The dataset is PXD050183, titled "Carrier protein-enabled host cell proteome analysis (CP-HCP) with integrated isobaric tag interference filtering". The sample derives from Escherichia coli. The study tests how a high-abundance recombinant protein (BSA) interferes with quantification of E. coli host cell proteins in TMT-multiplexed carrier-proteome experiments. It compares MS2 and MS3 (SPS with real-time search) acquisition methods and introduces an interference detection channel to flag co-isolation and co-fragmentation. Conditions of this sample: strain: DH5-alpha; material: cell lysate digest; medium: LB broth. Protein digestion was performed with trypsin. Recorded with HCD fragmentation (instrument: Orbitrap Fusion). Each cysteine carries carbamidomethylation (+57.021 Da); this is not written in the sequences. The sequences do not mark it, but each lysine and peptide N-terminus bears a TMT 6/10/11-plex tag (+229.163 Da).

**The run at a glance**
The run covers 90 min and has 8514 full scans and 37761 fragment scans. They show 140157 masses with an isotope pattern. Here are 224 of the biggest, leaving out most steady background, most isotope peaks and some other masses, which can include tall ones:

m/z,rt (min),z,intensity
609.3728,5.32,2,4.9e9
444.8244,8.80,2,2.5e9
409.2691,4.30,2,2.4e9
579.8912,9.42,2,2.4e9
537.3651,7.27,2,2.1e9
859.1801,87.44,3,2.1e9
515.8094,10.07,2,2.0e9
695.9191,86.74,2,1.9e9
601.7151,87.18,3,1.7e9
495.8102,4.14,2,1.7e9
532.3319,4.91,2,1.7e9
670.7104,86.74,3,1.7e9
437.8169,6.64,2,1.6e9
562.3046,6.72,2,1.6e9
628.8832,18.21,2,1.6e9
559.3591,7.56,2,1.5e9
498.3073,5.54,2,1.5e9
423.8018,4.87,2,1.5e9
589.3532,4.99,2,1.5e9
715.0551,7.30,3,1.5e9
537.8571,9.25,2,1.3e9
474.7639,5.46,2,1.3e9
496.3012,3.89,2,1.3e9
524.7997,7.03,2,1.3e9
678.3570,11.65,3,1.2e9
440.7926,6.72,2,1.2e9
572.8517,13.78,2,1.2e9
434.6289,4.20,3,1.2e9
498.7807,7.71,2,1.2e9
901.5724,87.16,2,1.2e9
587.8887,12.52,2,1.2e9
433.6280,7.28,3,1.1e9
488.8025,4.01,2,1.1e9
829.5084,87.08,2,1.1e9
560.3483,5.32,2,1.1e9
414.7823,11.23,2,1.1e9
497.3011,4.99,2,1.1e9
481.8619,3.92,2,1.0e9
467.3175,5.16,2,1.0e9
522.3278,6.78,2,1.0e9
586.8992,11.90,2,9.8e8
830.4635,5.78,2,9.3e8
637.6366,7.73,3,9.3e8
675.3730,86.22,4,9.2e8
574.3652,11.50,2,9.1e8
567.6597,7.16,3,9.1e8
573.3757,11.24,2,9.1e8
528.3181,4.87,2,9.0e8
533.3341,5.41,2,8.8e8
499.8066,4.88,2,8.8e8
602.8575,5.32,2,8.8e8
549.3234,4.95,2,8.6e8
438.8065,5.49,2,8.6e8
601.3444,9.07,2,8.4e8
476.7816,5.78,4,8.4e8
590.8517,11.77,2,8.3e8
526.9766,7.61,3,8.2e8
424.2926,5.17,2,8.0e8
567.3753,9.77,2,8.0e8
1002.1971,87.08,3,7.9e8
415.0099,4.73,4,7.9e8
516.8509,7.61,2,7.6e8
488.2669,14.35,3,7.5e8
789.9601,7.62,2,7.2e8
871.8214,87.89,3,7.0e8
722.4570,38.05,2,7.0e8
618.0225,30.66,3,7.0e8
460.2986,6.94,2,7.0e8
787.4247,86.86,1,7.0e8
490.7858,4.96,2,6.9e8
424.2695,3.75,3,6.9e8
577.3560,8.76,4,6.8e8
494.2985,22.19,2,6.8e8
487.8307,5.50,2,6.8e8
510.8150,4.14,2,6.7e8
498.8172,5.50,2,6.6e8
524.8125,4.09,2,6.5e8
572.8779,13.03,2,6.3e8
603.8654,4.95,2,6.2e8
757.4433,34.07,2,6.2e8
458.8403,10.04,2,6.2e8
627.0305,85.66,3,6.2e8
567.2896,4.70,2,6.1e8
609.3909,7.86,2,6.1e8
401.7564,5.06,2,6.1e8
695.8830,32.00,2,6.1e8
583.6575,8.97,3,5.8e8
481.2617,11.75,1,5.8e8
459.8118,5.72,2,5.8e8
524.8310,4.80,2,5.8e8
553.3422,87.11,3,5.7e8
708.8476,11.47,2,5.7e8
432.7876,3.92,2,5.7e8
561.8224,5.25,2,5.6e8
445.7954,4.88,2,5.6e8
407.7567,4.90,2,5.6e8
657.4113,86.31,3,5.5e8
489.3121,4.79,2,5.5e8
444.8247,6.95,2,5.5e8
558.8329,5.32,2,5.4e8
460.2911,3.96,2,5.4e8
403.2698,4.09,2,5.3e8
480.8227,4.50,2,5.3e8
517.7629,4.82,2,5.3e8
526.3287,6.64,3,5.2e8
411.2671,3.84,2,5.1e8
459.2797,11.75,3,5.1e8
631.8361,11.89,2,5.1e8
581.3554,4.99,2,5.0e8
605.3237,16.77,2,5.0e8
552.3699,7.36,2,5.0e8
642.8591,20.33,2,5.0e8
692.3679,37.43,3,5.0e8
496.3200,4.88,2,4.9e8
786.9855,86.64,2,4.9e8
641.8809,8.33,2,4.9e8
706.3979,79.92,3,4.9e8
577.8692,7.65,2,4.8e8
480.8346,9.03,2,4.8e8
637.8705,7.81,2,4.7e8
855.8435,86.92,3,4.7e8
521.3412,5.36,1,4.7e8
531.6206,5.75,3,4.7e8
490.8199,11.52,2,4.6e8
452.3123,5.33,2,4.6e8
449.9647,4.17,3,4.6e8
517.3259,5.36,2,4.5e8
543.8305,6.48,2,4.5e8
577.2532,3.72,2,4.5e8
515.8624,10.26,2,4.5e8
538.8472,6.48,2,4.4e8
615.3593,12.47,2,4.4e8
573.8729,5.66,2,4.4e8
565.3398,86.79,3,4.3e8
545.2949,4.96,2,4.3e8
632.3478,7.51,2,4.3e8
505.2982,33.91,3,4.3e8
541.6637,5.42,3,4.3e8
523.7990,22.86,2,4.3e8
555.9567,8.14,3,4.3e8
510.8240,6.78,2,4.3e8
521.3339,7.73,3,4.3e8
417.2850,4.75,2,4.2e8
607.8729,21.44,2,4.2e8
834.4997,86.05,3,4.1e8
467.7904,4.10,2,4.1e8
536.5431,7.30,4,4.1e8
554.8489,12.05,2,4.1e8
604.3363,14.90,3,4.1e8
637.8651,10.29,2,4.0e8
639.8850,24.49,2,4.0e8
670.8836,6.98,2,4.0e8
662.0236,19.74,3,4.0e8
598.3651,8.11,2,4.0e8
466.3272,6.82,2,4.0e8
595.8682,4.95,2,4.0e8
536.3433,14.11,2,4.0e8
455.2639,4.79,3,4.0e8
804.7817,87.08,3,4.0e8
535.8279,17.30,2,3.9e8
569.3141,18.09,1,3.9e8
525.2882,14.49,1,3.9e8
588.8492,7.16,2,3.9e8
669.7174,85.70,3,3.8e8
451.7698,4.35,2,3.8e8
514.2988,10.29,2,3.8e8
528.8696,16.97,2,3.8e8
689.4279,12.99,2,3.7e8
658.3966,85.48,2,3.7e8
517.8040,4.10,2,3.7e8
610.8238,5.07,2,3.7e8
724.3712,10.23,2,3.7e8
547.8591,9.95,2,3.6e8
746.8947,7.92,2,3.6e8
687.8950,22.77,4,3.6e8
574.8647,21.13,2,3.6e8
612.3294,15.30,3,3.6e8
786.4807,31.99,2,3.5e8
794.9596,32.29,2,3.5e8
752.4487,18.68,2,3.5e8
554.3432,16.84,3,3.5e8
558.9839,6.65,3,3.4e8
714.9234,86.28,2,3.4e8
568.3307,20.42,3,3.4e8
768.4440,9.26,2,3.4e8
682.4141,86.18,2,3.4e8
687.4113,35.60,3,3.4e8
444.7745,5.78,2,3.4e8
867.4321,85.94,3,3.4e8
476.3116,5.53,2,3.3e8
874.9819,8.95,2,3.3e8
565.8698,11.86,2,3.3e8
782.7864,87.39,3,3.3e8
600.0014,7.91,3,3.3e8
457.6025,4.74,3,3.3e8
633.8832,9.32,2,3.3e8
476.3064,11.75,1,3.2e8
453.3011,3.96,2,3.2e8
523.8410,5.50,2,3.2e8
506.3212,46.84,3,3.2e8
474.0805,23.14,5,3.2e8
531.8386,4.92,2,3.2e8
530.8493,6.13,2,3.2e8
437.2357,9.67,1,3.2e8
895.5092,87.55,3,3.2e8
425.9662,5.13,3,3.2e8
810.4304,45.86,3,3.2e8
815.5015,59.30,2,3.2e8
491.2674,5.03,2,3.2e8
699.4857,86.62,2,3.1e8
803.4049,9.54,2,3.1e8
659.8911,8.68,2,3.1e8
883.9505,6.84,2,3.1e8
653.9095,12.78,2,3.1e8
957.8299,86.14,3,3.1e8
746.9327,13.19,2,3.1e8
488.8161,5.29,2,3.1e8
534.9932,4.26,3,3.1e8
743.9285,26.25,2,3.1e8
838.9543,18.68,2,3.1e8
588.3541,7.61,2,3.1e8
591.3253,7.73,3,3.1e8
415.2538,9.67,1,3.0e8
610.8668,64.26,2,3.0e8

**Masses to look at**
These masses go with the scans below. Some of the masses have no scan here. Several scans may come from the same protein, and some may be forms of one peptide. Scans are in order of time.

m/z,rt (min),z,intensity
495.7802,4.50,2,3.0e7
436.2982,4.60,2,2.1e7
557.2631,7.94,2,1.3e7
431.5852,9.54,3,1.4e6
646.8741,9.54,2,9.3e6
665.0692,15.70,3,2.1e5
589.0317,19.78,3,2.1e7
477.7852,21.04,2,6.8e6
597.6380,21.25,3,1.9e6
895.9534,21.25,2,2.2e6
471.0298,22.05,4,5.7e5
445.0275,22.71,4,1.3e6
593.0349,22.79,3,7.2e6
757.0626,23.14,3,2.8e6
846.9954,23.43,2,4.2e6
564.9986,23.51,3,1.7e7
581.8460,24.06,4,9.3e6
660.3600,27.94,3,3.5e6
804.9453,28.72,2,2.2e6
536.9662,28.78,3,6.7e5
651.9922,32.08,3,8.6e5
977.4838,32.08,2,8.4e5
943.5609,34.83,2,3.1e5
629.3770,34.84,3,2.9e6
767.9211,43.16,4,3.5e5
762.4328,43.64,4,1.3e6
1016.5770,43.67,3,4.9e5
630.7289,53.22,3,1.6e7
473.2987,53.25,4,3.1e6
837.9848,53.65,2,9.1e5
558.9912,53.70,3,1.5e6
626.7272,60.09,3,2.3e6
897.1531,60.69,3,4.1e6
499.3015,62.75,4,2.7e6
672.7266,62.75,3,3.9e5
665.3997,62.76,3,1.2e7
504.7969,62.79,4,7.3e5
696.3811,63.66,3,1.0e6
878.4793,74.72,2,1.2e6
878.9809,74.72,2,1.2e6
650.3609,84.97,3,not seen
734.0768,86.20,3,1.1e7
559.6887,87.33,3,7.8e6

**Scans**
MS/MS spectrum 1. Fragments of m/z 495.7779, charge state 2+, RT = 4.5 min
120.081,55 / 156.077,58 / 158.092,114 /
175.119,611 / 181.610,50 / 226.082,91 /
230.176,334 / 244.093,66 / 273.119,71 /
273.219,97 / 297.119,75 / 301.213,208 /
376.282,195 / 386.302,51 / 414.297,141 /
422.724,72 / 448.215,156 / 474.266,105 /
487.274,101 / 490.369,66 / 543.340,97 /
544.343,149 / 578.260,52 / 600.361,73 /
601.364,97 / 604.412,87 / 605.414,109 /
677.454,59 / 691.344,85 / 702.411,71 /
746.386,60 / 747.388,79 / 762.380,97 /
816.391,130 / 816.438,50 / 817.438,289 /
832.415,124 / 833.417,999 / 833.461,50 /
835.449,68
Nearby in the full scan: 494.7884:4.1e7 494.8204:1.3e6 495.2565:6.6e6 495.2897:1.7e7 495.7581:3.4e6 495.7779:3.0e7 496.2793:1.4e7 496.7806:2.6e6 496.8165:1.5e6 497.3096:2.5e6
Leading candidate: AIEGTDR
Confidence in the match: 95%
Protein: Acetyl-coenzyme A synthetase (acs, P27550)
Marked peaks:
  175.119 y1
  448.215 y4
  301.213 b1
  414.297 b2
  543.340 b3
  600.361 b4
  816.438 b6
  158.092 y1-NH3
  273.119 y2-NH3
  273.219 a1
  386.302 a2
  487.274 precursor-NH3 2+

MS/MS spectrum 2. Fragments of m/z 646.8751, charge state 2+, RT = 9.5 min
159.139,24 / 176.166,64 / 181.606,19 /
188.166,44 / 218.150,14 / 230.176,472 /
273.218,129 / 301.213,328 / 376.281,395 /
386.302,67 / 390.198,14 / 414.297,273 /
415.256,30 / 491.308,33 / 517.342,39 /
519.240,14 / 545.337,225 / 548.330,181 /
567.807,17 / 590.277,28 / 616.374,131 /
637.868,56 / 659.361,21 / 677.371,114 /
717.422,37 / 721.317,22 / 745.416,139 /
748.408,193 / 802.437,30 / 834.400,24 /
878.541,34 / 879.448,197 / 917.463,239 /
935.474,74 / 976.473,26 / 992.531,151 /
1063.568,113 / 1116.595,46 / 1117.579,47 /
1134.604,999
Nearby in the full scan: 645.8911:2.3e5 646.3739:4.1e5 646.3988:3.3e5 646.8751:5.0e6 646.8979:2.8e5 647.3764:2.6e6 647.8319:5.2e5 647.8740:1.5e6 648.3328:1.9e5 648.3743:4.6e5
Leading candidate: ALMAEGDK
Confidence in the match: 99%
Protein: Acetyl-coenzyme A synthetase (acs, P27550)
Marked peaks:
  376.281 y1
  491.308 y2
  548.330 y3
  677.371 y4
  748.408 y5
  879.448 y6
  992.531 y7
  301.213 b1
  414.297 b2
  545.337 b3
  616.374 b4
  745.416 b5
  802.437 b6
  917.463 b7
  659.361 y4-H2O
  273.218 a1
  386.302 a2
  517.342 a3
  717.422 a5
  637.868 precursor-H2O 2+

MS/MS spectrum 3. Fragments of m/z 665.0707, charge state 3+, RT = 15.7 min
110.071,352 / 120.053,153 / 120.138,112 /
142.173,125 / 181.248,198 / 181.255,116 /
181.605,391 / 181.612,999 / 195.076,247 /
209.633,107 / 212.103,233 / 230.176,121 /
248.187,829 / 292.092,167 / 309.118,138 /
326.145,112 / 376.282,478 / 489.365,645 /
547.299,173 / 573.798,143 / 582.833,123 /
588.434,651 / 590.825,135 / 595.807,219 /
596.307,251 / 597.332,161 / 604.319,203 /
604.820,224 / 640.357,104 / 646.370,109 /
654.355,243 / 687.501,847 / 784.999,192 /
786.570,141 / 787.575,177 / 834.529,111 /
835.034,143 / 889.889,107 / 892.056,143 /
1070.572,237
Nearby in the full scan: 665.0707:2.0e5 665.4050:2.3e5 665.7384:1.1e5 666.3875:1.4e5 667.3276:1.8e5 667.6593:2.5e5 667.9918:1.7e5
Leading candidate: NPNVTSVEHVVVLK
Confidence in the match: 90%
Protein: Acetyl-coenzyme A synthetase (acs, P27550)
Marked peaks:
  376.282 y1
  489.365 y2
  588.434 y3
  687.501 y4
  786.570 y5
  1070.572 b8
  604.319 b9 2+
  595.807 b9-NH3 2+
  110.071 immonium H
  596.307 b9-NH3 2+ isotope
  604.820 b9 2+ isotope

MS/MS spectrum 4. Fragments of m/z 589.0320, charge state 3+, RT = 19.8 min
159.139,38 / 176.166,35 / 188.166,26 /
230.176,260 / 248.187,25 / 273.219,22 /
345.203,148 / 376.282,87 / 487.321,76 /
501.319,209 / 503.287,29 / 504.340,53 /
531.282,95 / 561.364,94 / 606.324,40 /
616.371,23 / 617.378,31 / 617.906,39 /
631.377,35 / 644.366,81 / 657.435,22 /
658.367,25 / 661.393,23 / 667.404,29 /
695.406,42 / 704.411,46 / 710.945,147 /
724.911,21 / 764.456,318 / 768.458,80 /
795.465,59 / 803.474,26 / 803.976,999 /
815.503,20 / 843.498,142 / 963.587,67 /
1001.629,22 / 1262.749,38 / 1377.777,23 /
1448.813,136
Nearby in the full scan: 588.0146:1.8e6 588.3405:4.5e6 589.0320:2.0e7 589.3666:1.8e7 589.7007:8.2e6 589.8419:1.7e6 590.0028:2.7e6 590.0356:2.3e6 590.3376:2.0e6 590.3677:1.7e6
Leading candidate: DWIKPYQK
Confidence in the match: 99%
Protein: Acetyl-coenzyme A synthetase (acs, P27550)
Marked peaks:
  376.282 y1
  504.340 y2
  667.404 y3
  764.456 y4
  561.364 y5 2+
  617.906 y6 2+
  710.945 y7 2+
  345.203 b1
  531.282 b2
  644.366 b3
  1001.629 b4
  501.319 b4 2+
  631.377 b6 2+
  695.406 b7 2+
  503.287 a2
  616.371 a3
  657.435 int. WIK

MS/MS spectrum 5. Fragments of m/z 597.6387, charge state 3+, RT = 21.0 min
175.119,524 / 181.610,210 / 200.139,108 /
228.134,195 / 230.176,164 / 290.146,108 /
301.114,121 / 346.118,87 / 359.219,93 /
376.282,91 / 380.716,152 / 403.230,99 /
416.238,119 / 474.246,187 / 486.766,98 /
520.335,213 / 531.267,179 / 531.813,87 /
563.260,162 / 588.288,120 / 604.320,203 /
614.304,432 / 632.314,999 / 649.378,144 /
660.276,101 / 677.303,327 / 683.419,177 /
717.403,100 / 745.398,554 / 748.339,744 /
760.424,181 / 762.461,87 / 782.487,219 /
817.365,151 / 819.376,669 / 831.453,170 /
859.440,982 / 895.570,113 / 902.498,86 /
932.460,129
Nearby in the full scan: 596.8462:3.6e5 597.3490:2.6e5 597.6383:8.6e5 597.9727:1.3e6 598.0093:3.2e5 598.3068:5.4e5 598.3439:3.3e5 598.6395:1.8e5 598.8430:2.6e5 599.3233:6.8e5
Leading candidate: EDGTLNLAANCLDR
Confidence in the match: 99%
Protein: Acetyl-coenzyme A synthetase (acs, P27550)
Marked peaks:
  175.119 y1
  290.146 y2
  403.230 y3
  563.260 y4
  677.303 y5
  748.339 y6
  819.376 y7
  932.460 y8
  632.314 b4
  745.398 b5
  859.440 b6
  660.276 y5-NH3
  614.304 b4-H2O
  200.139 int. LN-CO
  228.134 int. LN
  346.118 int. ANC

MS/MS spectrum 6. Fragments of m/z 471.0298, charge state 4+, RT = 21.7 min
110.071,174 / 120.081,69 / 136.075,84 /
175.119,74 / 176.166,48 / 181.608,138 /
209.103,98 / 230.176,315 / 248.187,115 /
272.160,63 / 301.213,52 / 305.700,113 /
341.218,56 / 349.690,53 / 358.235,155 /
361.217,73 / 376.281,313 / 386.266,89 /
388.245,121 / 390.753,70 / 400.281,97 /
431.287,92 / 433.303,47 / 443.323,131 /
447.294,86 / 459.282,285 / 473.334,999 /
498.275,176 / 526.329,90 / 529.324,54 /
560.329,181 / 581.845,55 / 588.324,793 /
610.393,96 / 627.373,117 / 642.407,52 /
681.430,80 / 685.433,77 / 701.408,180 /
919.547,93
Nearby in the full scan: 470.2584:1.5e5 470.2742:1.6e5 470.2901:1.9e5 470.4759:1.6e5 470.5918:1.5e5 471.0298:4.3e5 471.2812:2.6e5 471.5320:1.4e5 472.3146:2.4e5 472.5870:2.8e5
Leading candidate: GTAEIESALVAHPK
Confidence in the match: 99%
Protein: Acetyl-coenzyme A synthetase (acs, P27550)
Marked peaks:
  376.281 y1
  473.334 y2
  610.393 y3
  305.700 y3 2+
  681.430 y4
  341.218 y4 2+
  390.753 y5 2+
  447.294 y6 2+
  526.329 y8 2+
  388.245 b2
  459.282 b3
  588.324 b4
  701.408 b5
  581.845 y9-H2O 2+
  431.287 a3
  560.329 a4
  209.103 int. AH
  110.071 immonium H

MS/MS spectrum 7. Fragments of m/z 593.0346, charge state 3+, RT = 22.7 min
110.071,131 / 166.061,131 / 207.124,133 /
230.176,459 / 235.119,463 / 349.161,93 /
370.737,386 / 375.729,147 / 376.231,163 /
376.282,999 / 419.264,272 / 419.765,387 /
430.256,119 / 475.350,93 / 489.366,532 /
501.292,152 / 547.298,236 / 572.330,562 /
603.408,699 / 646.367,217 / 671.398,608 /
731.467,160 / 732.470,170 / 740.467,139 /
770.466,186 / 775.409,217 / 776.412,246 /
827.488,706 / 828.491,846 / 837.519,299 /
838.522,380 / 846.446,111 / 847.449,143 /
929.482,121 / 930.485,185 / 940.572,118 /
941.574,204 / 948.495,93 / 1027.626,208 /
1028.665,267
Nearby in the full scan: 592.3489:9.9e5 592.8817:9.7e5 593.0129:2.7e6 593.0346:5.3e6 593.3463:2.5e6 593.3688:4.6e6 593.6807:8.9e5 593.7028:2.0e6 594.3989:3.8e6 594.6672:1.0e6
Leading candidate: AEAAVVGIPHNIK
Confidence in the match: 99%
Protein: Acetyl-coenzyme A synthetase (acs, P27550)
Marked peaks:
  376.282 y1
  489.366 y2
  603.408 y3
  740.467 y4
  370.737 y4 2+
  837.519 y5
  419.264 y5 2+
  430.256 b2
  501.292 b3
  572.330 b4
  671.398 b5
  770.466 b6
  827.488 b7
  940.572 b8
  207.124 int. PH-CO
  235.119 int. PH
  110.071 immonium H

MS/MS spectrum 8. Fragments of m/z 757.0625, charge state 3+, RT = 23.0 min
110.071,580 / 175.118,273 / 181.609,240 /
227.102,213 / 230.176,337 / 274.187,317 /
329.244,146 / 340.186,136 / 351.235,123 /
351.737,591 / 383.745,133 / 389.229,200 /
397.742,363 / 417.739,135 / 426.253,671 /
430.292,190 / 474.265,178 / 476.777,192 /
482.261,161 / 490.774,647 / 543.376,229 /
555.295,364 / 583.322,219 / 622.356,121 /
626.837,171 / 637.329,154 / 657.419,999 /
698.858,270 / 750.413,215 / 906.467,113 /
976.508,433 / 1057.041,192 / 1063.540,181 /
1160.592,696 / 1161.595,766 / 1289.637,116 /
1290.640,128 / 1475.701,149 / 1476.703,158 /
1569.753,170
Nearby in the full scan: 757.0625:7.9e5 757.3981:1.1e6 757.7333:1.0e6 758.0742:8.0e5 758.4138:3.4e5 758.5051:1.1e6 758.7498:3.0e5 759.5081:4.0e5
Leading candidate: VTLNHGEEPSPELYAEVR
Confidence in the match: 99%
Protein: Acetyl-coenzyme A synthetase (acs, P27550)
Marked peaks:
  175.118 y1
  274.187 y2
  474.265 y4
  637.329 y5
  750.413 y6
  976.508 y8
  1063.540 y9
  1160.592 y10
  1289.637 y11
  1475.701 y13
  329.244 b1
  430.292 b2
  543.376 b3
  657.419 b4
  397.742 b5 2+
  426.253 b6 2+
  490.774 b7 2+
  555.295 b8 2+
  389.229 b5-NH3 2+
  417.739 b6-NH3 2+
  482.261 b7-NH3 2+
  227.102 int. EP
  340.186 int. PEL
  110.071 immonium H
  1161.595 y10 isotope
  1290.640 y11 isotope
  1476.703 y13 isotope

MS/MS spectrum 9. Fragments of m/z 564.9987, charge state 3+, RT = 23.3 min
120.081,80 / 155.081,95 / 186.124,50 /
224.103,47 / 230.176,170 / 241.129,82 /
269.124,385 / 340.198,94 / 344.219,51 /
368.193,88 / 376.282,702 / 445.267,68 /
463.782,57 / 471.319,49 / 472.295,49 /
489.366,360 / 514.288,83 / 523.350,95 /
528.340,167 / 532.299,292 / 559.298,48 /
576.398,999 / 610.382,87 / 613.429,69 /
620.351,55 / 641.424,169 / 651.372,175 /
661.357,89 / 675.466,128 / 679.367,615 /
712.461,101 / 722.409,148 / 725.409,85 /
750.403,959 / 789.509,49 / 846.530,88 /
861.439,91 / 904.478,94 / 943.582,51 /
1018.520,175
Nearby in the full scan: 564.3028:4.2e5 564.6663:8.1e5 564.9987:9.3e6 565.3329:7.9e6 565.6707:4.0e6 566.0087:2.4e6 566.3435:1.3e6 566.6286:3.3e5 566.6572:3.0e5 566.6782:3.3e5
Leading candidate: NTSFAPGNVSIK
Confidence in the match: 99%
Protein: Acetyl-coenzyme A synthetase (acs, P27550)
Marked peaks:
  376.282 y1
  489.366 y2
  576.398 y3
  675.466 y4
  789.509 y5
  846.530 y6
  943.582 y7
  472.295 y7 2+
  344.219 b1
  445.267 b2
  532.299 b3
  679.367 b4
  750.403 b5
  904.478 b7
  1018.520 b8
  463.782 y7-NH3 2+
  514.288 b3-H2O
  661.357 b4-H2O
  651.372 a4
  722.409 a5
  155.081 int. PG
  269.124 int. PGN
  368.193 int. PGNV
  120.081 immonium F

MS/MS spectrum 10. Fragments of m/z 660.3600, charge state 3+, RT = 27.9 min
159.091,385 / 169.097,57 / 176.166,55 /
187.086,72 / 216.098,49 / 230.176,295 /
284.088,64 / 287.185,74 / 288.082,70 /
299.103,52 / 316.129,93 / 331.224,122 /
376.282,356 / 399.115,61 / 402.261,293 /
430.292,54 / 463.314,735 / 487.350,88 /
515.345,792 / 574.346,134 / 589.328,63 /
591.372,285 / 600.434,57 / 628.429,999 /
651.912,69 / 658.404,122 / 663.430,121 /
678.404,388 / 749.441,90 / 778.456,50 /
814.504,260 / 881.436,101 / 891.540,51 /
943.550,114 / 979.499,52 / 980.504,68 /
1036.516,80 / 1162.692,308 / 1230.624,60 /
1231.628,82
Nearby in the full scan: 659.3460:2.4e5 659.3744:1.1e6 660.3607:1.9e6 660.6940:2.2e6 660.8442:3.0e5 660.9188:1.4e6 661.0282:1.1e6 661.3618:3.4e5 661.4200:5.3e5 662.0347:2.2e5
Leading candidate: TAIIWEGDDASQSK
Confidence in the match: 99%
Protein: Acetyl-coenzyme A synthetase (acs, P27550)
Marked peaks:
  376.282 y1
  463.314 y2
  591.372 y3
  678.404 y4
  749.441 y5
  979.499 y7
  1036.516 y8
  331.224 b1
  402.261 b2
  515.345 b3
  628.429 b4
  814.504 b5
  943.550 b6
  1230.624 b9
  574.346 y3-NH3
  287.185 y3-H2O 2+
  487.350 a3
  600.434 a4
  216.098 int. SQ
  159.091 immonium W
  1231.628 b9 isotope

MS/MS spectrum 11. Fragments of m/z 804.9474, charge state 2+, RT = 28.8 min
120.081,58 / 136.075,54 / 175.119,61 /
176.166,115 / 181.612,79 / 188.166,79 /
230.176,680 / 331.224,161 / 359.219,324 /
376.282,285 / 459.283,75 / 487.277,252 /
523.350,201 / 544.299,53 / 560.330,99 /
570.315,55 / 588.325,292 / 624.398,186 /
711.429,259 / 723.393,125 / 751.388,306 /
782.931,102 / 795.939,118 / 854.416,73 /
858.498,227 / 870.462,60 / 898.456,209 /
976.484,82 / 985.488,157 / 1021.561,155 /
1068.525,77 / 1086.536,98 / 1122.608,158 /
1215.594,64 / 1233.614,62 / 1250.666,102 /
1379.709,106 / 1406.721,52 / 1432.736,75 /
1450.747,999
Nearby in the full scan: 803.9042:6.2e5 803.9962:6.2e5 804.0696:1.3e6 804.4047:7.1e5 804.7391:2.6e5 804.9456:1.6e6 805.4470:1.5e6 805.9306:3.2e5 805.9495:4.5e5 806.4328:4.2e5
Leading candidate: EQTYFSTFK
Confidence in the match: 99%
Protein: Acetyl-coenzyme A synthetase (acs, P27550)
Marked peaks:
  376.282 y1
  523.350 y2
  624.398 y3
  711.429 y4
  858.498 y5
  1021.561 y6
  1122.608 y7
  1250.666 y8
  359.219 b1
  487.277 b2
  588.325 b3
  751.388 b4
  898.456 b5
  985.488 b6
  1086.536 b7
  1233.614 b8
  570.315 b3-H2O
  1068.525 b7-H2O
  1215.594 b8-H2O
  331.224 a1
  459.283 a2
  560.330 a3
  723.393 a4
  870.462 a5
  795.939 precursor-H2O 2+
  120.081 immonium F
  136.075 immonium Y

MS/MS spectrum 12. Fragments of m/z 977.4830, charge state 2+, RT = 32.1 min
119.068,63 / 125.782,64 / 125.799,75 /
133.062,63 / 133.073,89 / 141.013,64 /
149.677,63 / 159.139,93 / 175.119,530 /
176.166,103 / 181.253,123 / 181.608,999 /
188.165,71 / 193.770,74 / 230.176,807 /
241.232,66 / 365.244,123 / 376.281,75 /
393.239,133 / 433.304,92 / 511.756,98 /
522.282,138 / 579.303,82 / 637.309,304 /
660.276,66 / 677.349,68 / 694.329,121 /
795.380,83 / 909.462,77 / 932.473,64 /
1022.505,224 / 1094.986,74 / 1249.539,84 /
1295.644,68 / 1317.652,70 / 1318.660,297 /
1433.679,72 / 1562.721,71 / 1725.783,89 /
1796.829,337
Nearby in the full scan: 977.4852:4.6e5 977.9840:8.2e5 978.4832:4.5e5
Compared with scan 5, this peptide measures about 163.06 Da heavier. The peaks in common include scan 5's y1 and y8. Moved by the same mass: that scan's b4 to 795.380 (b5 here), b6 to 1022.505 (b7 here).
Leading candidate: YEDGTLNLAANCLDR
Confidence in the match: 99%
Protein: Acetyl-coenzyme A synthetase (acs, P27550)
Marked peaks:
  175.119 y1
  932.473 y8
  1317.652 y12
  393.239 b1
  522.282 b2
  637.309 b3
  694.329 b4
  795.380 b5
  1022.505 b7
  660.276 y5-NH3
  365.244 a1

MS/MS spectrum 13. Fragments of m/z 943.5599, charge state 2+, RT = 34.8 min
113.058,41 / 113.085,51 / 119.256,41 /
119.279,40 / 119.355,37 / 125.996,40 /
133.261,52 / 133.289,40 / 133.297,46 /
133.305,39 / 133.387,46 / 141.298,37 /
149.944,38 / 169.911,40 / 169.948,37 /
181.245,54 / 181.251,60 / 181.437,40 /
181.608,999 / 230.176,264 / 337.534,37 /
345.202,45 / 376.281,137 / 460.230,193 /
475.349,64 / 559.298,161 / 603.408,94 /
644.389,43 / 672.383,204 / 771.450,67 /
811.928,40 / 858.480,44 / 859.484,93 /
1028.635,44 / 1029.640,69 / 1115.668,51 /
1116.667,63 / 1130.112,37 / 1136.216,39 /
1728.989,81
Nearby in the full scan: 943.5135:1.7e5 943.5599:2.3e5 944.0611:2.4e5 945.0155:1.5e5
Leading candidate: DDVIVSPQTVQVK
Confidence in the match: 99%
Protein: Uncharacterized protein YggN (yggN, P0ADT1)
Marked peaks:
  376.281 y1
  475.349 y2
  603.408 y3
  1028.635 y7
  1115.668 y8
  345.202 b1
  460.230 b2
  559.298 b3
  672.383 b4
  771.450 b5
  858.480 b6
  644.389 a4
  1116.667 y8 isotope

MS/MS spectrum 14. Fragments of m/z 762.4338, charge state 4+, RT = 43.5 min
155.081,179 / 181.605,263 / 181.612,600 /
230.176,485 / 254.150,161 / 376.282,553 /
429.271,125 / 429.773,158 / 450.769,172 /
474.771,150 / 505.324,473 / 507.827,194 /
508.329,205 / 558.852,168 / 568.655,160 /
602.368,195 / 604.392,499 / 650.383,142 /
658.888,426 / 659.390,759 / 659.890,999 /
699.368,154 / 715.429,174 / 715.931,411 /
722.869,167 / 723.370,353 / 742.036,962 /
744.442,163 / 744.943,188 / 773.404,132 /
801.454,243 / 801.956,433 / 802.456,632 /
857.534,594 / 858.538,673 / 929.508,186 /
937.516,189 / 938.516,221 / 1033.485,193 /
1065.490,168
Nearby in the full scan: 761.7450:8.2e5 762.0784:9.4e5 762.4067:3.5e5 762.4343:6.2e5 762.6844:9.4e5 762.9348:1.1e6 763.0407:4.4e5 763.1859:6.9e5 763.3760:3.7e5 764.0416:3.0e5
Leading candidate: KIAAGDTSNLGDTSTLADPGVVEK
Confidence in the match: 90%
Protein: Acetyl-coenzyme A synthetase (acs, P27550)
Marked peaks:
  376.282 y1
  505.324 y2
  604.392 y3
  857.534 y6
  429.271 y6 2+
  507.827 b6 2+
  658.888 b9 2+
  715.429 b10 2+
  801.454 b12 2+
  650.383 b9-NH3 2+
  937.516 b15-NH3 2+
  508.329 b6 2+ isotope
  801.956 b12 2+ isotope
  802.456 b12 2+ 2nd isotope

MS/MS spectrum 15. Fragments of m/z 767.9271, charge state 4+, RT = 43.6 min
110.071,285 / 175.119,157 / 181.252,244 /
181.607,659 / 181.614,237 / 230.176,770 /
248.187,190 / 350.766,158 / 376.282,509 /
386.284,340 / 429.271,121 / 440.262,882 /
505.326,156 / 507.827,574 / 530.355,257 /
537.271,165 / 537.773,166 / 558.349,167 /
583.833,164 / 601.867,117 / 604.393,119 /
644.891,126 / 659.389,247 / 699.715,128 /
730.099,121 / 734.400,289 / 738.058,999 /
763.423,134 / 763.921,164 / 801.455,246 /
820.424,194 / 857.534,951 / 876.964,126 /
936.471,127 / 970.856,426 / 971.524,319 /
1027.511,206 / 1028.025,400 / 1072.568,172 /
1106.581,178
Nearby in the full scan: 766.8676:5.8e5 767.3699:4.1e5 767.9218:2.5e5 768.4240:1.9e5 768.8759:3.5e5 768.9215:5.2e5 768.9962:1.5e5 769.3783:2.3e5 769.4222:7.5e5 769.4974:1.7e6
Against scan 14, this peptide measures about 21.97 Da heavier. Shared peaks include scan 14's b6 2+, b12 2+, y1, y2, y3, y6 and y6 2+.
Leading candidate: KIAAGDTSNLGDTSTLADPGVVEK plus a sodium ion in place of a proton (+21.982 Da), site not determined
Confidence in the match: 90%
Protein: Acetyl-coenzyme A synthetase (acs, P27550)
Marked peaks:
  376.282 y1
  505.326 y2
  604.393 y3
  857.534 y6
  429.271 y6 2+
  734.400 y12 2+
  820.424 y14 2+
  876.964 y15 2+
  1028.025 y18 2+
  350.766 b2 2+
  386.284 b3 2+
  507.827 b6 2+
  558.349 b7 2+
  601.867 b8 2+
  801.455 b12 2+
  1106.581 b18 2+
  763.423 precursor-H2O 4+

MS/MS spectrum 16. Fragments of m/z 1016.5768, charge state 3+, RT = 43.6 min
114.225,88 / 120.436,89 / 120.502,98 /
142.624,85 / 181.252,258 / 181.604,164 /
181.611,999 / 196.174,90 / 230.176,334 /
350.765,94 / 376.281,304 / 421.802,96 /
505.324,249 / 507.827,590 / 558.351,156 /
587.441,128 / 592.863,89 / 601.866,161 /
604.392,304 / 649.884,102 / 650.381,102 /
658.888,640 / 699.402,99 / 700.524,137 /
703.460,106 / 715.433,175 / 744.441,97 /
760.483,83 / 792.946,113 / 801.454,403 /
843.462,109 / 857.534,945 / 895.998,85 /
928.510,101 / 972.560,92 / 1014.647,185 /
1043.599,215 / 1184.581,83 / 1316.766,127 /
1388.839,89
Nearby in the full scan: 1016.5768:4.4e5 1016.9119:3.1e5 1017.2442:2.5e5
Leading candidate: KIAAGDTSNLGDTSTLADPGVVEK picked at isotope +1
Confidence in the match: 99%
Protein: Acetyl-coenzyme A synthetase (acs, P27550)
Marked peaks:
  376.281 y1
  505.324 y2
  604.392 y3
  703.460 y4
  760.483 y5
  857.534 y6
  972.560 y7
  1043.599 y8
  587.441 b1
  700.524 b2
  350.765 b2 2+
  421.802 b4 2+
  1014.647 b6
  507.827 b6 2+
  558.351 b7 2+
  601.866 b8 2+
  1316.766 b9
  658.888 b9 2+
  715.433 b10 2+
  801.454 b12 2+
  592.863 b8-H2O 2+
  649.884 b9-H2O 2+
  650.381 b9-NH3 2+
  792.946 b12-NH3 2+
  843.462 b13-NH3 2+

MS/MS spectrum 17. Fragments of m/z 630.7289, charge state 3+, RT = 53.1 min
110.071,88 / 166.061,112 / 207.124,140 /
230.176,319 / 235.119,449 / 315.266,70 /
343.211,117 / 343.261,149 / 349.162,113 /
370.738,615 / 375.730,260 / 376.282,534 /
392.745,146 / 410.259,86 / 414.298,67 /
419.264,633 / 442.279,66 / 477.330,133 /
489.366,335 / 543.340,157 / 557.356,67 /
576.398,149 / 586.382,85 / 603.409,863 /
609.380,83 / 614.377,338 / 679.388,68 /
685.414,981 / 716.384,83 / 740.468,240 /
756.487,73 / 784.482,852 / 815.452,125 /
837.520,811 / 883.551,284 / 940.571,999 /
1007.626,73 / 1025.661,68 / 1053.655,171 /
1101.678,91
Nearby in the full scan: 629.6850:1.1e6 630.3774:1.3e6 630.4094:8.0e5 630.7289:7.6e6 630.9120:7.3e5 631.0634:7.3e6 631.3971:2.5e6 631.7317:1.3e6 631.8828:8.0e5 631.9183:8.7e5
Relative to scan 7, the neutral mass is about 113.08 Da heavier. Recurring here: scan 7's y1, y2, y3, y4, y4 2+, y5 and y5 2+. Shifted by that mass: that scan's b2 to 543.340 (b3 here), b3 to 614.377 (b4 here), b4 to 685.414 (b5 here), b5 to 784.482 (b6 here), b6 to 883.551 (b7 here).
Leading candidate: IAEAAVVGIPHNIK
Confidence in the match: 99%
Protein: Acetyl-coenzyme A synthetase (acs, P27550)
Marked peaks:
  376.282 y1
  489.366 y2
  603.409 y3
  740.468 y4
  370.738 y4 2+
  837.520 y5
  419.264 y5 2+
  1007.626 y7
  343.261 b1
  414.298 b2
  543.340 b3
  614.377 b4
  685.414 b5
  784.482 b6
  883.551 b7
  940.571 b8
  1053.655 b9
  586.382 y3-NH3
  315.266 a1
  756.487 a6
  1025.661 a9
  207.124 int. PH-CO
  235.119 int. PH
  349.162 int. PHN
  110.071 immonium H

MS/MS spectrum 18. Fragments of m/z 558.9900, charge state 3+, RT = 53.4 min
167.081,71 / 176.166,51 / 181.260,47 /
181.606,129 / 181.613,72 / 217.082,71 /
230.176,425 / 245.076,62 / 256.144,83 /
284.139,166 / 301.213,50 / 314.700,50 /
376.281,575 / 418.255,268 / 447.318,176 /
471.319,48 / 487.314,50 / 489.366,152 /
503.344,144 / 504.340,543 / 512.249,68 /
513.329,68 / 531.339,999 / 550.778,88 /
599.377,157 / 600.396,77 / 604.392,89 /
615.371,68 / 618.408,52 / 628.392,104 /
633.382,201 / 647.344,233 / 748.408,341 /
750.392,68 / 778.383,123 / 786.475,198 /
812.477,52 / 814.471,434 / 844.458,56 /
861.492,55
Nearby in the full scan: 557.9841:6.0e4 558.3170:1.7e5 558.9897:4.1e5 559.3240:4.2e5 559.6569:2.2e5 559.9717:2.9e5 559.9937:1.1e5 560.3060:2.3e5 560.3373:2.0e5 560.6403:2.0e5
Leading candidate: STLPWIDEGAK
Confidence in the match: 99%
Protein: Uncharacterized protein YggN (yggN, P0ADT1)
Marked peaks:
  376.281 y1
  447.318 y2
  504.340 y3
  633.382 y4
  748.408 y5
  861.492 y6
  418.255 b2
  531.339 b3
  628.392 b4
  814.471 b5
  487.314 y3-NH3
  615.371 y4-H2O
  844.458 y6-NH3
  513.329 b3-H2O
  503.344 a3
  600.396 a4
  786.475 a5

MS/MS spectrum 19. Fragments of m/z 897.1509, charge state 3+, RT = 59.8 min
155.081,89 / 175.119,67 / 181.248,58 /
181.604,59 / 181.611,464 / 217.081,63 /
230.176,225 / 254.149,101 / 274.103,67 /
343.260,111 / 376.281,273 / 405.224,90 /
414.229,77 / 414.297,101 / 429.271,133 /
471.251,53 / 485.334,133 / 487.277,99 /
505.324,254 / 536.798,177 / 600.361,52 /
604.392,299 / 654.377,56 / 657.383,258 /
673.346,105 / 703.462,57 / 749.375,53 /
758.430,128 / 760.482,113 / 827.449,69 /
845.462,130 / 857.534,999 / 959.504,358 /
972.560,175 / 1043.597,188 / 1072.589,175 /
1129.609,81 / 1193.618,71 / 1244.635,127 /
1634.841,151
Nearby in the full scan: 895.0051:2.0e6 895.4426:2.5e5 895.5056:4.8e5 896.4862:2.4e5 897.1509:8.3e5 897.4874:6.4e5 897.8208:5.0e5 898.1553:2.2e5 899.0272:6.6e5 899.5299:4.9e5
Against scan 14, the neutral mass is about 357.28 Da lighter. Shared peaks include that scan's y1, y2, y3, y6 and y6 2+.
Leading candidate: IAAGDTSNLGDTSTLADPGVVEK
Confidence in the match: 99%
Protein: Acetyl-coenzyme A synthetase (acs, P27550)
Marked peaks:
  376.281 y1
  505.324 y2
  604.392 y3
  703.462 y4
  760.482 y5
  857.534 y6
  429.271 y6 2+
  972.560 y7
  1043.597 y8
  343.260 b1
  414.297 b2
  485.334 b3
  657.383 b5
  758.430 b6
  845.462 b7
  959.504 b8
  1072.589 b9
  1129.609 b10
  1244.635 b11
  827.449 b7-H2O
  155.081 int. PG
  217.081 int. DT
  254.149 int. PGV
  274.103 int. GDT

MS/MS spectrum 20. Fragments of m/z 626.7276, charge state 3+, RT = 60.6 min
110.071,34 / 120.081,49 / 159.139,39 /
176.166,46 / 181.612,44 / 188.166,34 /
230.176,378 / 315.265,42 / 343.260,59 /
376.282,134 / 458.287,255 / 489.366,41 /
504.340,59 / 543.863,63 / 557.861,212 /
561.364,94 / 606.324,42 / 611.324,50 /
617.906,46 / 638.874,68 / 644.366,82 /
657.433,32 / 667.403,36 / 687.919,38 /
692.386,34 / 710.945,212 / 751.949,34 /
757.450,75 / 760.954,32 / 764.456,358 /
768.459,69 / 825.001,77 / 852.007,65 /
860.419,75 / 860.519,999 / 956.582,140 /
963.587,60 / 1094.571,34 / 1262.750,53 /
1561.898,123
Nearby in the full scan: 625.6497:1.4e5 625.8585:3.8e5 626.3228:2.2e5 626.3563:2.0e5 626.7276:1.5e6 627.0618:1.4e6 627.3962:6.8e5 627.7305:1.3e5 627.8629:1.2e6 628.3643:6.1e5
Against scan 4, this peptide measures about 113.09 Da heavier. Recurring here: that scan's y1, y2, y3, y4, y5 2+, y6 2+ and y7 2+. Moved by the same mass, divided by the ion's charge: scan 4's b1 to 458.287 (b2 here), b2 to 644.366 (b3 here), b3 to 757.450 (b4 here), b4 2+ to 557.861 (b5 2+ here), b6 2+ to 687.919 (b7 2+ here).
Leading candidate: LDWIKPYQK
Confidence in the match: 99%
Protein: Acetyl-coenzyme A synthetase (acs, P27550)
Marked peaks:
  376.282 y1
  504.340 y2
  667.403 y3
  764.456 y4
  561.364 y5 2+
  617.906 y6 2+
  710.945 y7 2+
  768.459 y8 2+
  343.260 b1
  458.287 b2
  644.366 b3
  757.450 b4
  557.861 b5 2+
  687.919 b7 2+
  751.949 b8 2+
  315.265 a1
  657.433 int. WIK

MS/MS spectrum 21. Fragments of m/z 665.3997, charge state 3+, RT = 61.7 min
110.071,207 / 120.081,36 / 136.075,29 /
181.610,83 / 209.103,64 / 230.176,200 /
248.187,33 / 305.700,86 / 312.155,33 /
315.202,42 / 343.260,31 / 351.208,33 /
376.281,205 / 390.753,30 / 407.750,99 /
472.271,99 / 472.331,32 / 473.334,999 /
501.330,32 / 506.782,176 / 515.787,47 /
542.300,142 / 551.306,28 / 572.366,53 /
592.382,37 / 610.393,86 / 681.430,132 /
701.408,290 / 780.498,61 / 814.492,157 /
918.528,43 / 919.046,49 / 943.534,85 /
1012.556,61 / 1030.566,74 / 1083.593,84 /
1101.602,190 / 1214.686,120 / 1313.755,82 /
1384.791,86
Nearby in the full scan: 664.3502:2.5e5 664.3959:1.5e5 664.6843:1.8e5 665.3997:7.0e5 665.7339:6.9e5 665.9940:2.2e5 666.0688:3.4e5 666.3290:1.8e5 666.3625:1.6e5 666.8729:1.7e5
Against scan 6, this peptide measures about 113.09 Da heavier. Shared peaks include that scan's y1, y2, y3, y3 2+, y4 and y5 2+. Moved by the same mass: that scan's b2 to 501.330 (b3 here), b3 to 572.366 (b4 here), b4 to 701.408 (b5 here), b5 to 814.492 (b6 here).
Leading candidate: LGTAEIESALVAHPK
Confidence in the match: 99%
Protein: Acetyl-coenzyme A synthetase (acs, P27550)
Marked peaks:
  376.281 y1
  473.334 y2
  610.393 y3
  305.700 y3 2+
  681.430 y4
  780.498 y5
  390.753 y5 2+
  343.260 b1
  501.330 b3
  572.366 b4
  701.408 b5
  814.492 b6
  943.534 b7
  1030.566 b8
  1101.602 b9
  1214.686 b10
  1313.755 b11
  1384.791 b12
  592.382 y3-H2O
  1012.556 b8-H2O
  1083.593 b9-H2O
  209.103 int. AH
  110.071 immonium H

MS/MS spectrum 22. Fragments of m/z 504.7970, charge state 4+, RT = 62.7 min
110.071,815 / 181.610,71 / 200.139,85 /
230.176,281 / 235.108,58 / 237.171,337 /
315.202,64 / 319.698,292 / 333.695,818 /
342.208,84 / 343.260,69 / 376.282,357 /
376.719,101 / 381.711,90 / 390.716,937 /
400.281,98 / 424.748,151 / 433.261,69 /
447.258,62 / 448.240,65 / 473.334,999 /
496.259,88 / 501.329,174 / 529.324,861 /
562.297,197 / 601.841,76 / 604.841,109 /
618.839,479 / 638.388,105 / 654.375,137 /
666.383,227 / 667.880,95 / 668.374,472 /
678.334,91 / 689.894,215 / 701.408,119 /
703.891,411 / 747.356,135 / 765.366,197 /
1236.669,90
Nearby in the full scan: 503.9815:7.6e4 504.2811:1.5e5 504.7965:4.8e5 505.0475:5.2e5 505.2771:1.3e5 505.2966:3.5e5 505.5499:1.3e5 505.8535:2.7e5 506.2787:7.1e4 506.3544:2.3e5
Against scan 21, this peptide measures about 21.98 Da heavier. Shared peaks include that scan's b1, b3, b5, y1 and y2. Shifted by that mass: scan 21's b10 to 1236.669.
Leading candidate: LGTAEIESALVAHPK with a sodium ion in place of a proton (+21.982 Da); the site is not settled
Confidence in the match: 90%
Protein: Acetyl-coenzyme A synthetase (acs, P27550)
Marked peaks:
  376.282 y1
  473.334 y2
  237.171 y2 2+
  601.841 y9 2+
  343.260 b1
  400.281 b2
  501.329 b3
  701.408 b5
  1236.669 b10
  110.071 immonium H

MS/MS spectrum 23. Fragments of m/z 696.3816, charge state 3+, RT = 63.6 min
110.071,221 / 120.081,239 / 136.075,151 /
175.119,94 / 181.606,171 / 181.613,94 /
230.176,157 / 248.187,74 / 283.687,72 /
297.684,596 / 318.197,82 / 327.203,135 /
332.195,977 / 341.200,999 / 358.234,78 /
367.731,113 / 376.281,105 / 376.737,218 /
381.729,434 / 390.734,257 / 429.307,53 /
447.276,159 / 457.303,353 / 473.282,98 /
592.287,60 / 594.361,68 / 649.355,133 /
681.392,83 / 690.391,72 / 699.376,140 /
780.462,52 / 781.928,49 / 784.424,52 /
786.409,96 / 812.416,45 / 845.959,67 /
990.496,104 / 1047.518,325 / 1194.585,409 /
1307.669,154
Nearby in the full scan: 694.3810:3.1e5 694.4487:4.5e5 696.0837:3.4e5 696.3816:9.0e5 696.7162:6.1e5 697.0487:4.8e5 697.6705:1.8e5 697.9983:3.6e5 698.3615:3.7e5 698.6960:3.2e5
Leading candidate: GAVHSVIFGGFSPEAVAGR
Confidence in the match: 99%
Protein: Acetyl-coenzyme A synthetase (acs, P27550)
Marked peaks:
  175.119 y1
  473.282 y5
  699.376 y7
  786.409 y8
  990.496 y10
  1047.518 y11
  1194.585 y12
  1307.669 y13
  358.234 b2
  457.303 b3
  594.361 b4
  297.684 b4 2+
  681.392 b5
  341.200 b5 2+
  780.462 b6
  390.734 b6 2+
  447.276 b7 2+
  332.195 b5-H2O 2+
  381.729 b6-H2O 2+
  429.307 a3
  110.071 immonium H
  120.081 immonium F

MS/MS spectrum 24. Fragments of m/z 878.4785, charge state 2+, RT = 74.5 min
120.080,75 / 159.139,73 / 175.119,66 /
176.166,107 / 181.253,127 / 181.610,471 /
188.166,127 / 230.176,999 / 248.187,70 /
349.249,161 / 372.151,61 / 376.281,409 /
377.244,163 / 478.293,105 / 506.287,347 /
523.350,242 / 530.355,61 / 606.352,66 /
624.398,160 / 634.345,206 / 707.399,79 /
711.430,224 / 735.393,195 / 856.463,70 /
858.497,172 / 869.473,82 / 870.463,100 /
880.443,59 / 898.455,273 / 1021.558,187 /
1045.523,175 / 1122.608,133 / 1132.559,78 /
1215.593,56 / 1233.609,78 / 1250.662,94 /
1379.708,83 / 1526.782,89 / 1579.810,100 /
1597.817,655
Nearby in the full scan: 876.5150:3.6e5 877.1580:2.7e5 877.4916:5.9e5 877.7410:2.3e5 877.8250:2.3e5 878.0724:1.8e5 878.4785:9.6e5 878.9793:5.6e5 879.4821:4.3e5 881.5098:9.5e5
Against scan 11, the neutral mass is about 147.06 Da heavier. The peaks in common include scan 11's y1, y2, y3, y4, y5, y6, y7 and y8. Moved by the same mass: scan 11's b1 to 506.287 (b2 here), b2 to 634.345 (b3 here), b3 to 735.393 (b4 here), b4 to 898.455 (b5 here), b5 to 1045.523 (b6 here).
Leading candidate: FEQTYFSTFK
Confidence in the match: 99%
Protein: Acetyl-coenzyme A synthetase (acs, P27550)
Marked peaks:
  376.281 y1
  523.350 y2
  624.398 y3
  711.430 y4
  858.497 y5
  1021.558 y6
  1122.608 y7
  1250.662 y8
  1379.708 y9
  377.244 b1
  506.287 b2
  634.345 b3
  735.393 b4
  898.455 b5
  1045.523 b6
  1132.559 b7
  1233.609 b8
  880.443 b5-H2O
  1215.593 b8-H2O
  349.249 a1
  478.293 a2
  606.352 a3
  707.399 a4
  870.463 a5
  869.473 precursor-H2O 2+
  120.080 immonium F

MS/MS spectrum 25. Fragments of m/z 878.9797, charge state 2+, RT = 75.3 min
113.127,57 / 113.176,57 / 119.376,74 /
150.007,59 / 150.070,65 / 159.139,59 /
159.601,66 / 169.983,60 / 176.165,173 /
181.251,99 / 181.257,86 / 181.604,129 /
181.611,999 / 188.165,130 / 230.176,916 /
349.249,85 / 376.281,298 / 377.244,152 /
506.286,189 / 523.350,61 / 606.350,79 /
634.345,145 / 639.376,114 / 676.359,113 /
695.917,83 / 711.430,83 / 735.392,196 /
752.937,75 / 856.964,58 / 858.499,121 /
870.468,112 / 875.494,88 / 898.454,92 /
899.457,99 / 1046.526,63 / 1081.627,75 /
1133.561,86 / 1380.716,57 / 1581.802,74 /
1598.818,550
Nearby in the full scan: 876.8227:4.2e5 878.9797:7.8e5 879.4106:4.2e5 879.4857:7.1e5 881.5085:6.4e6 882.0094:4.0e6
Leading candidate: FEQTYFSTFK picked at isotope +1
Confidence in the match: 99%
Protein: Acetyl-coenzyme A synthetase (acs, P27550)
Marked peaks:
  376.281 y1
  523.350 y2
  711.430 y4
  858.499 y5
  377.244 b1
  506.286 b2
  634.345 b3
  735.392 b4
  898.454 b5
  349.249 a1
  606.350 a3
  870.468 a5
  899.457 b5 isotope

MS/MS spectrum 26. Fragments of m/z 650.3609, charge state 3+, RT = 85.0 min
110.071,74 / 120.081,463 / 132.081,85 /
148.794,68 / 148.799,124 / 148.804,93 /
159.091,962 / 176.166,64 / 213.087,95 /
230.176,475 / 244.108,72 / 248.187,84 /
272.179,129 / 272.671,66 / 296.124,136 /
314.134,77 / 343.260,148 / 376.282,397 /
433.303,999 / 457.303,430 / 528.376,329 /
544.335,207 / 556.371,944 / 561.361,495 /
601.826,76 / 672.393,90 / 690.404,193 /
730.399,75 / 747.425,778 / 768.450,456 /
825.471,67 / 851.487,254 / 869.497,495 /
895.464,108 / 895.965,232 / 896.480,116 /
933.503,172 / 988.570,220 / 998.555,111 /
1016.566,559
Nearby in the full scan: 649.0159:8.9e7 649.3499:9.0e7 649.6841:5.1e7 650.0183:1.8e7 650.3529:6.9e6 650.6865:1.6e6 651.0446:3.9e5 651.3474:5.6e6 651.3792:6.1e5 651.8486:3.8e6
Leading candidate: INVPDTFWGEQGK
Confidence in the match: 99%
Protein: Acetyl-coenzyme A synthetase (acs, P27550)
Marked peaks:
  376.282 y1
  433.303 y2
  561.361 y3
  690.404 y4
  747.425 y5
  933.503 y6
  343.260 b1
  457.303 b2
  556.371 b3
  768.450 b5
  869.497 b6
  1016.566 b7
  544.335 y3-NH3
  272.671 y3-NH3 2+
  672.393 y4-H2O
  730.399 y5-NH3
  851.487 b6-H2O
  998.555 b7-H2O
  528.376 a3
  988.570 a7
  213.087 int. PD
  244.108 int. WG
  120.081 immonium F
  159.091 immonium W

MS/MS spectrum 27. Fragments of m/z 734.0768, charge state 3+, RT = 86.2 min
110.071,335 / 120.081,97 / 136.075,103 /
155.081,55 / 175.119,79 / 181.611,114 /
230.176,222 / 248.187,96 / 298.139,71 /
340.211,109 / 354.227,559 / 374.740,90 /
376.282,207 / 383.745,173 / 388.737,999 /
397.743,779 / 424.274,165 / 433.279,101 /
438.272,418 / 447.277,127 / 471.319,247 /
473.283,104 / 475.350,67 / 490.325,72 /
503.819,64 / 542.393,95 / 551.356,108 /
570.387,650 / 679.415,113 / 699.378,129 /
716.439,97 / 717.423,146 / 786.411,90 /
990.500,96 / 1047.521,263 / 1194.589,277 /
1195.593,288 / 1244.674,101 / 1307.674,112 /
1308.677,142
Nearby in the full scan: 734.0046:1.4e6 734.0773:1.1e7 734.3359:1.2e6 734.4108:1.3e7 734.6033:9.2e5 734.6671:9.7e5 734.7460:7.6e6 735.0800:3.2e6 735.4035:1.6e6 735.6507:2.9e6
Relative to scan 23, this peptide measures about 113.09 Da heavier. Shared peaks include that scan's y1, y5, y7, y8, y10, y11, y12 and y13. Moved by the same mass, divided by the ion's charge: that scan's b4 2+ to 354.227 (b5 2+ here), b5 2+ to 397.743 (b6 2+ here), b6 2+ to 447.277 (b7 2+ here), b7 2+ to 503.819 (b8 2+ here).
Leading candidate: IGAVHSVIFGGFSPEAVAGR
Confidence in the match: 99%
Protein: Acetyl-coenzyme A synthetase (acs, P27550)
Marked peaks:
  175.119 y1
  473.283 y5
  699.378 y7
  786.411 y8
  990.500 y10
  1047.521 y11
  1194.589 y12
  1307.674 y13
  354.227 b5 2+
  397.743 b6 2+
  447.277 b7 2+
  503.819 b8 2+
  388.737 b6-H2O 2+
  438.272 b7-H2O 2+
  298.139 int. PEA
  110.071 immonium H
  120.081 immonium F
  1195.593 y12 isotope
  1308.677 y13 isotope

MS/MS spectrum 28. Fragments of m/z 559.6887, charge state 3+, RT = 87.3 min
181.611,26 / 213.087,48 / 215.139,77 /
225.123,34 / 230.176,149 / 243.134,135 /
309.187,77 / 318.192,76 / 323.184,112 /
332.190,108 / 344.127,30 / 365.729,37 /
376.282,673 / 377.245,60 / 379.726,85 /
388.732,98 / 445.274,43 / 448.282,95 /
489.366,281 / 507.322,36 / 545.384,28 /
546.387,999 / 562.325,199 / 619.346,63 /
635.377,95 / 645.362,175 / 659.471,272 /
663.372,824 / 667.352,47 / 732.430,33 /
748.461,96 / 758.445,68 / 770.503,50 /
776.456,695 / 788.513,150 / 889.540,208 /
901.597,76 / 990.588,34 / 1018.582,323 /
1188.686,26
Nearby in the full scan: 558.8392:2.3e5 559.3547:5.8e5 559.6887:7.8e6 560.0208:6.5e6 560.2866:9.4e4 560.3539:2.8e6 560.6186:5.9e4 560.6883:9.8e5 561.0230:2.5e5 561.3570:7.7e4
Leading candidate: FANTLLELGIK
Confidence in the match: 99%
Protein: Acetyl-coenzyme A synthetase (acs, P27550)
Marked peaks:
  376.282 y1
  489.366 y2
  546.387 y3
  659.471 y4
  788.513 y5
  901.597 y6
  377.245 b1
  448.282 b2
  562.325 b3
  663.372 b4
  776.456 b5
  889.540 b6
  1018.582 b7
  1188.686 b9
  770.503 y5-H2O
  645.362 b4-H2O
  758.445 b5-H2O
  635.377 a4
  748.461 a5
  990.588 a7
  215.139 int. TL
  225.123 int. LE-H2O
  243.134 int. LE

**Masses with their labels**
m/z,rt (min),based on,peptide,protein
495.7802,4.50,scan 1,AIEGTDR,acs
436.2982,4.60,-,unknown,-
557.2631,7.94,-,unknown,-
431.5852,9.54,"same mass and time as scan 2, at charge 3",ALMAEGDK,acs
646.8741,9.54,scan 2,ALMAEGDK,acs
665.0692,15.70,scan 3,NPNVTSVEHVVVLK,acs
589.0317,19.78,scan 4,DWIKPYQK,acs
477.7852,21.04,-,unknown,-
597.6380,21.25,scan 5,EDGTLNLAANCLDR,acs
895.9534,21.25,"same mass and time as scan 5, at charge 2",EDGTLNLAANCLDR,acs
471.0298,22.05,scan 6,GTAEIESALVAHPK,acs
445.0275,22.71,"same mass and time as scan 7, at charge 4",AEAAVVGIPHNIK,acs
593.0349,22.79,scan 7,AEAAVVGIPHNIK,acs
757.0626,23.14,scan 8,VTLNHGEEPSPELYAEVR,acs
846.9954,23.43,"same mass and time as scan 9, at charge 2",NTSFAPGNVSIK,acs
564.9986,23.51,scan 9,NTSFAPGNVSIK,acs
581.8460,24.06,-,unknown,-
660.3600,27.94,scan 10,TAIIWEGDDASQSK,acs
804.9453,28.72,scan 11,EQTYFSTFK,acs
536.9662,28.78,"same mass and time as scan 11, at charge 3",EQTYFSTFK,acs
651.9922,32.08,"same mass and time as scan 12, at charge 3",YEDGTLNLAANCLDR,acs
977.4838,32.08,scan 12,YEDGTLNLAANCLDR,acs
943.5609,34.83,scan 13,DDVIVSPQTVQVK,yggN
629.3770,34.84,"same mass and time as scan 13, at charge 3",DDVIVSPQTVQVK,yggN
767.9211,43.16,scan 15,KIAAGDTSNLGDTSTLADPGVVEK with a sodium ion in place of a proton (+21.982 Da); the site is not settled,acs
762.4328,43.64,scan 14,KIAAGDTSNLGDTSTLADPGVVEK,acs
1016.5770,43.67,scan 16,KIAAGDTSNLGDTSTLADPGVVEK picked at isotope +1,acs
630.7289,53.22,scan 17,IAEAAVVGIPHNIK,acs
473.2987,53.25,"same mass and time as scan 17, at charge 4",IAEAAVVGIPHNIK,acs
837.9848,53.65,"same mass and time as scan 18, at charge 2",STLPWIDEGAK,yggN
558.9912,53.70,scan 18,STLPWIDEGAK,yggN
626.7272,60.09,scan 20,LDWIKPYQK,acs
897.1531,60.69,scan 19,IAAGDTSNLGDTSTLADPGVVEK,acs
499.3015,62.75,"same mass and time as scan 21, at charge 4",LGTAEIESALVAHPK,acs
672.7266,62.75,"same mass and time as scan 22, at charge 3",LGTAEIESALVAHPK with a sodium ion in place of a proton (+21.982 Da); the site is not settled,acs
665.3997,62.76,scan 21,LGTAEIESALVAHPK,acs
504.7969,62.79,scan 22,LGTAEIESALVAHPK with a sodium ion in place of a proton (+21.982 Da) (unlocalised),acs
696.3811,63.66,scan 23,GAVHSVIFGGFSPEAVAGR,acs
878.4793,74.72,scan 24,FEQTYFSTFK,acs
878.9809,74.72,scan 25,FEQTYFSTFK picked at isotope +1,acs
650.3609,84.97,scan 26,INVPDTFWGEQGK,acs
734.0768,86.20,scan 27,IGAVHSVIFGGFSPEAVAGR,acs
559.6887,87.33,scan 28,FANTLLELGIK,acs

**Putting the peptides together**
- Scans 1, 2, 3, 4, 5, 6, 7, 8, 9, 10, 11, 12, 14, 15, 16, 17, 19, 20, 21, 22, 23, 24, 25, 26, 27 and 28: 22 peptides of Acetyl-coenzyme A synthetase (acs, P27550). These scans cover residues 32-44, 46-54, 57-68, 70-84, 93-106, 120-130, 155-174, 208-221, 363-377, 484-493, 527-555, 563-580 and 617-640 of its 652 residues.
- Scans 13 and 18: 2 peptides of Uncharacterized protein YggN (yggN, P0ADT1). These scans cover residues 30-42 and 82-92 of its 239 residues.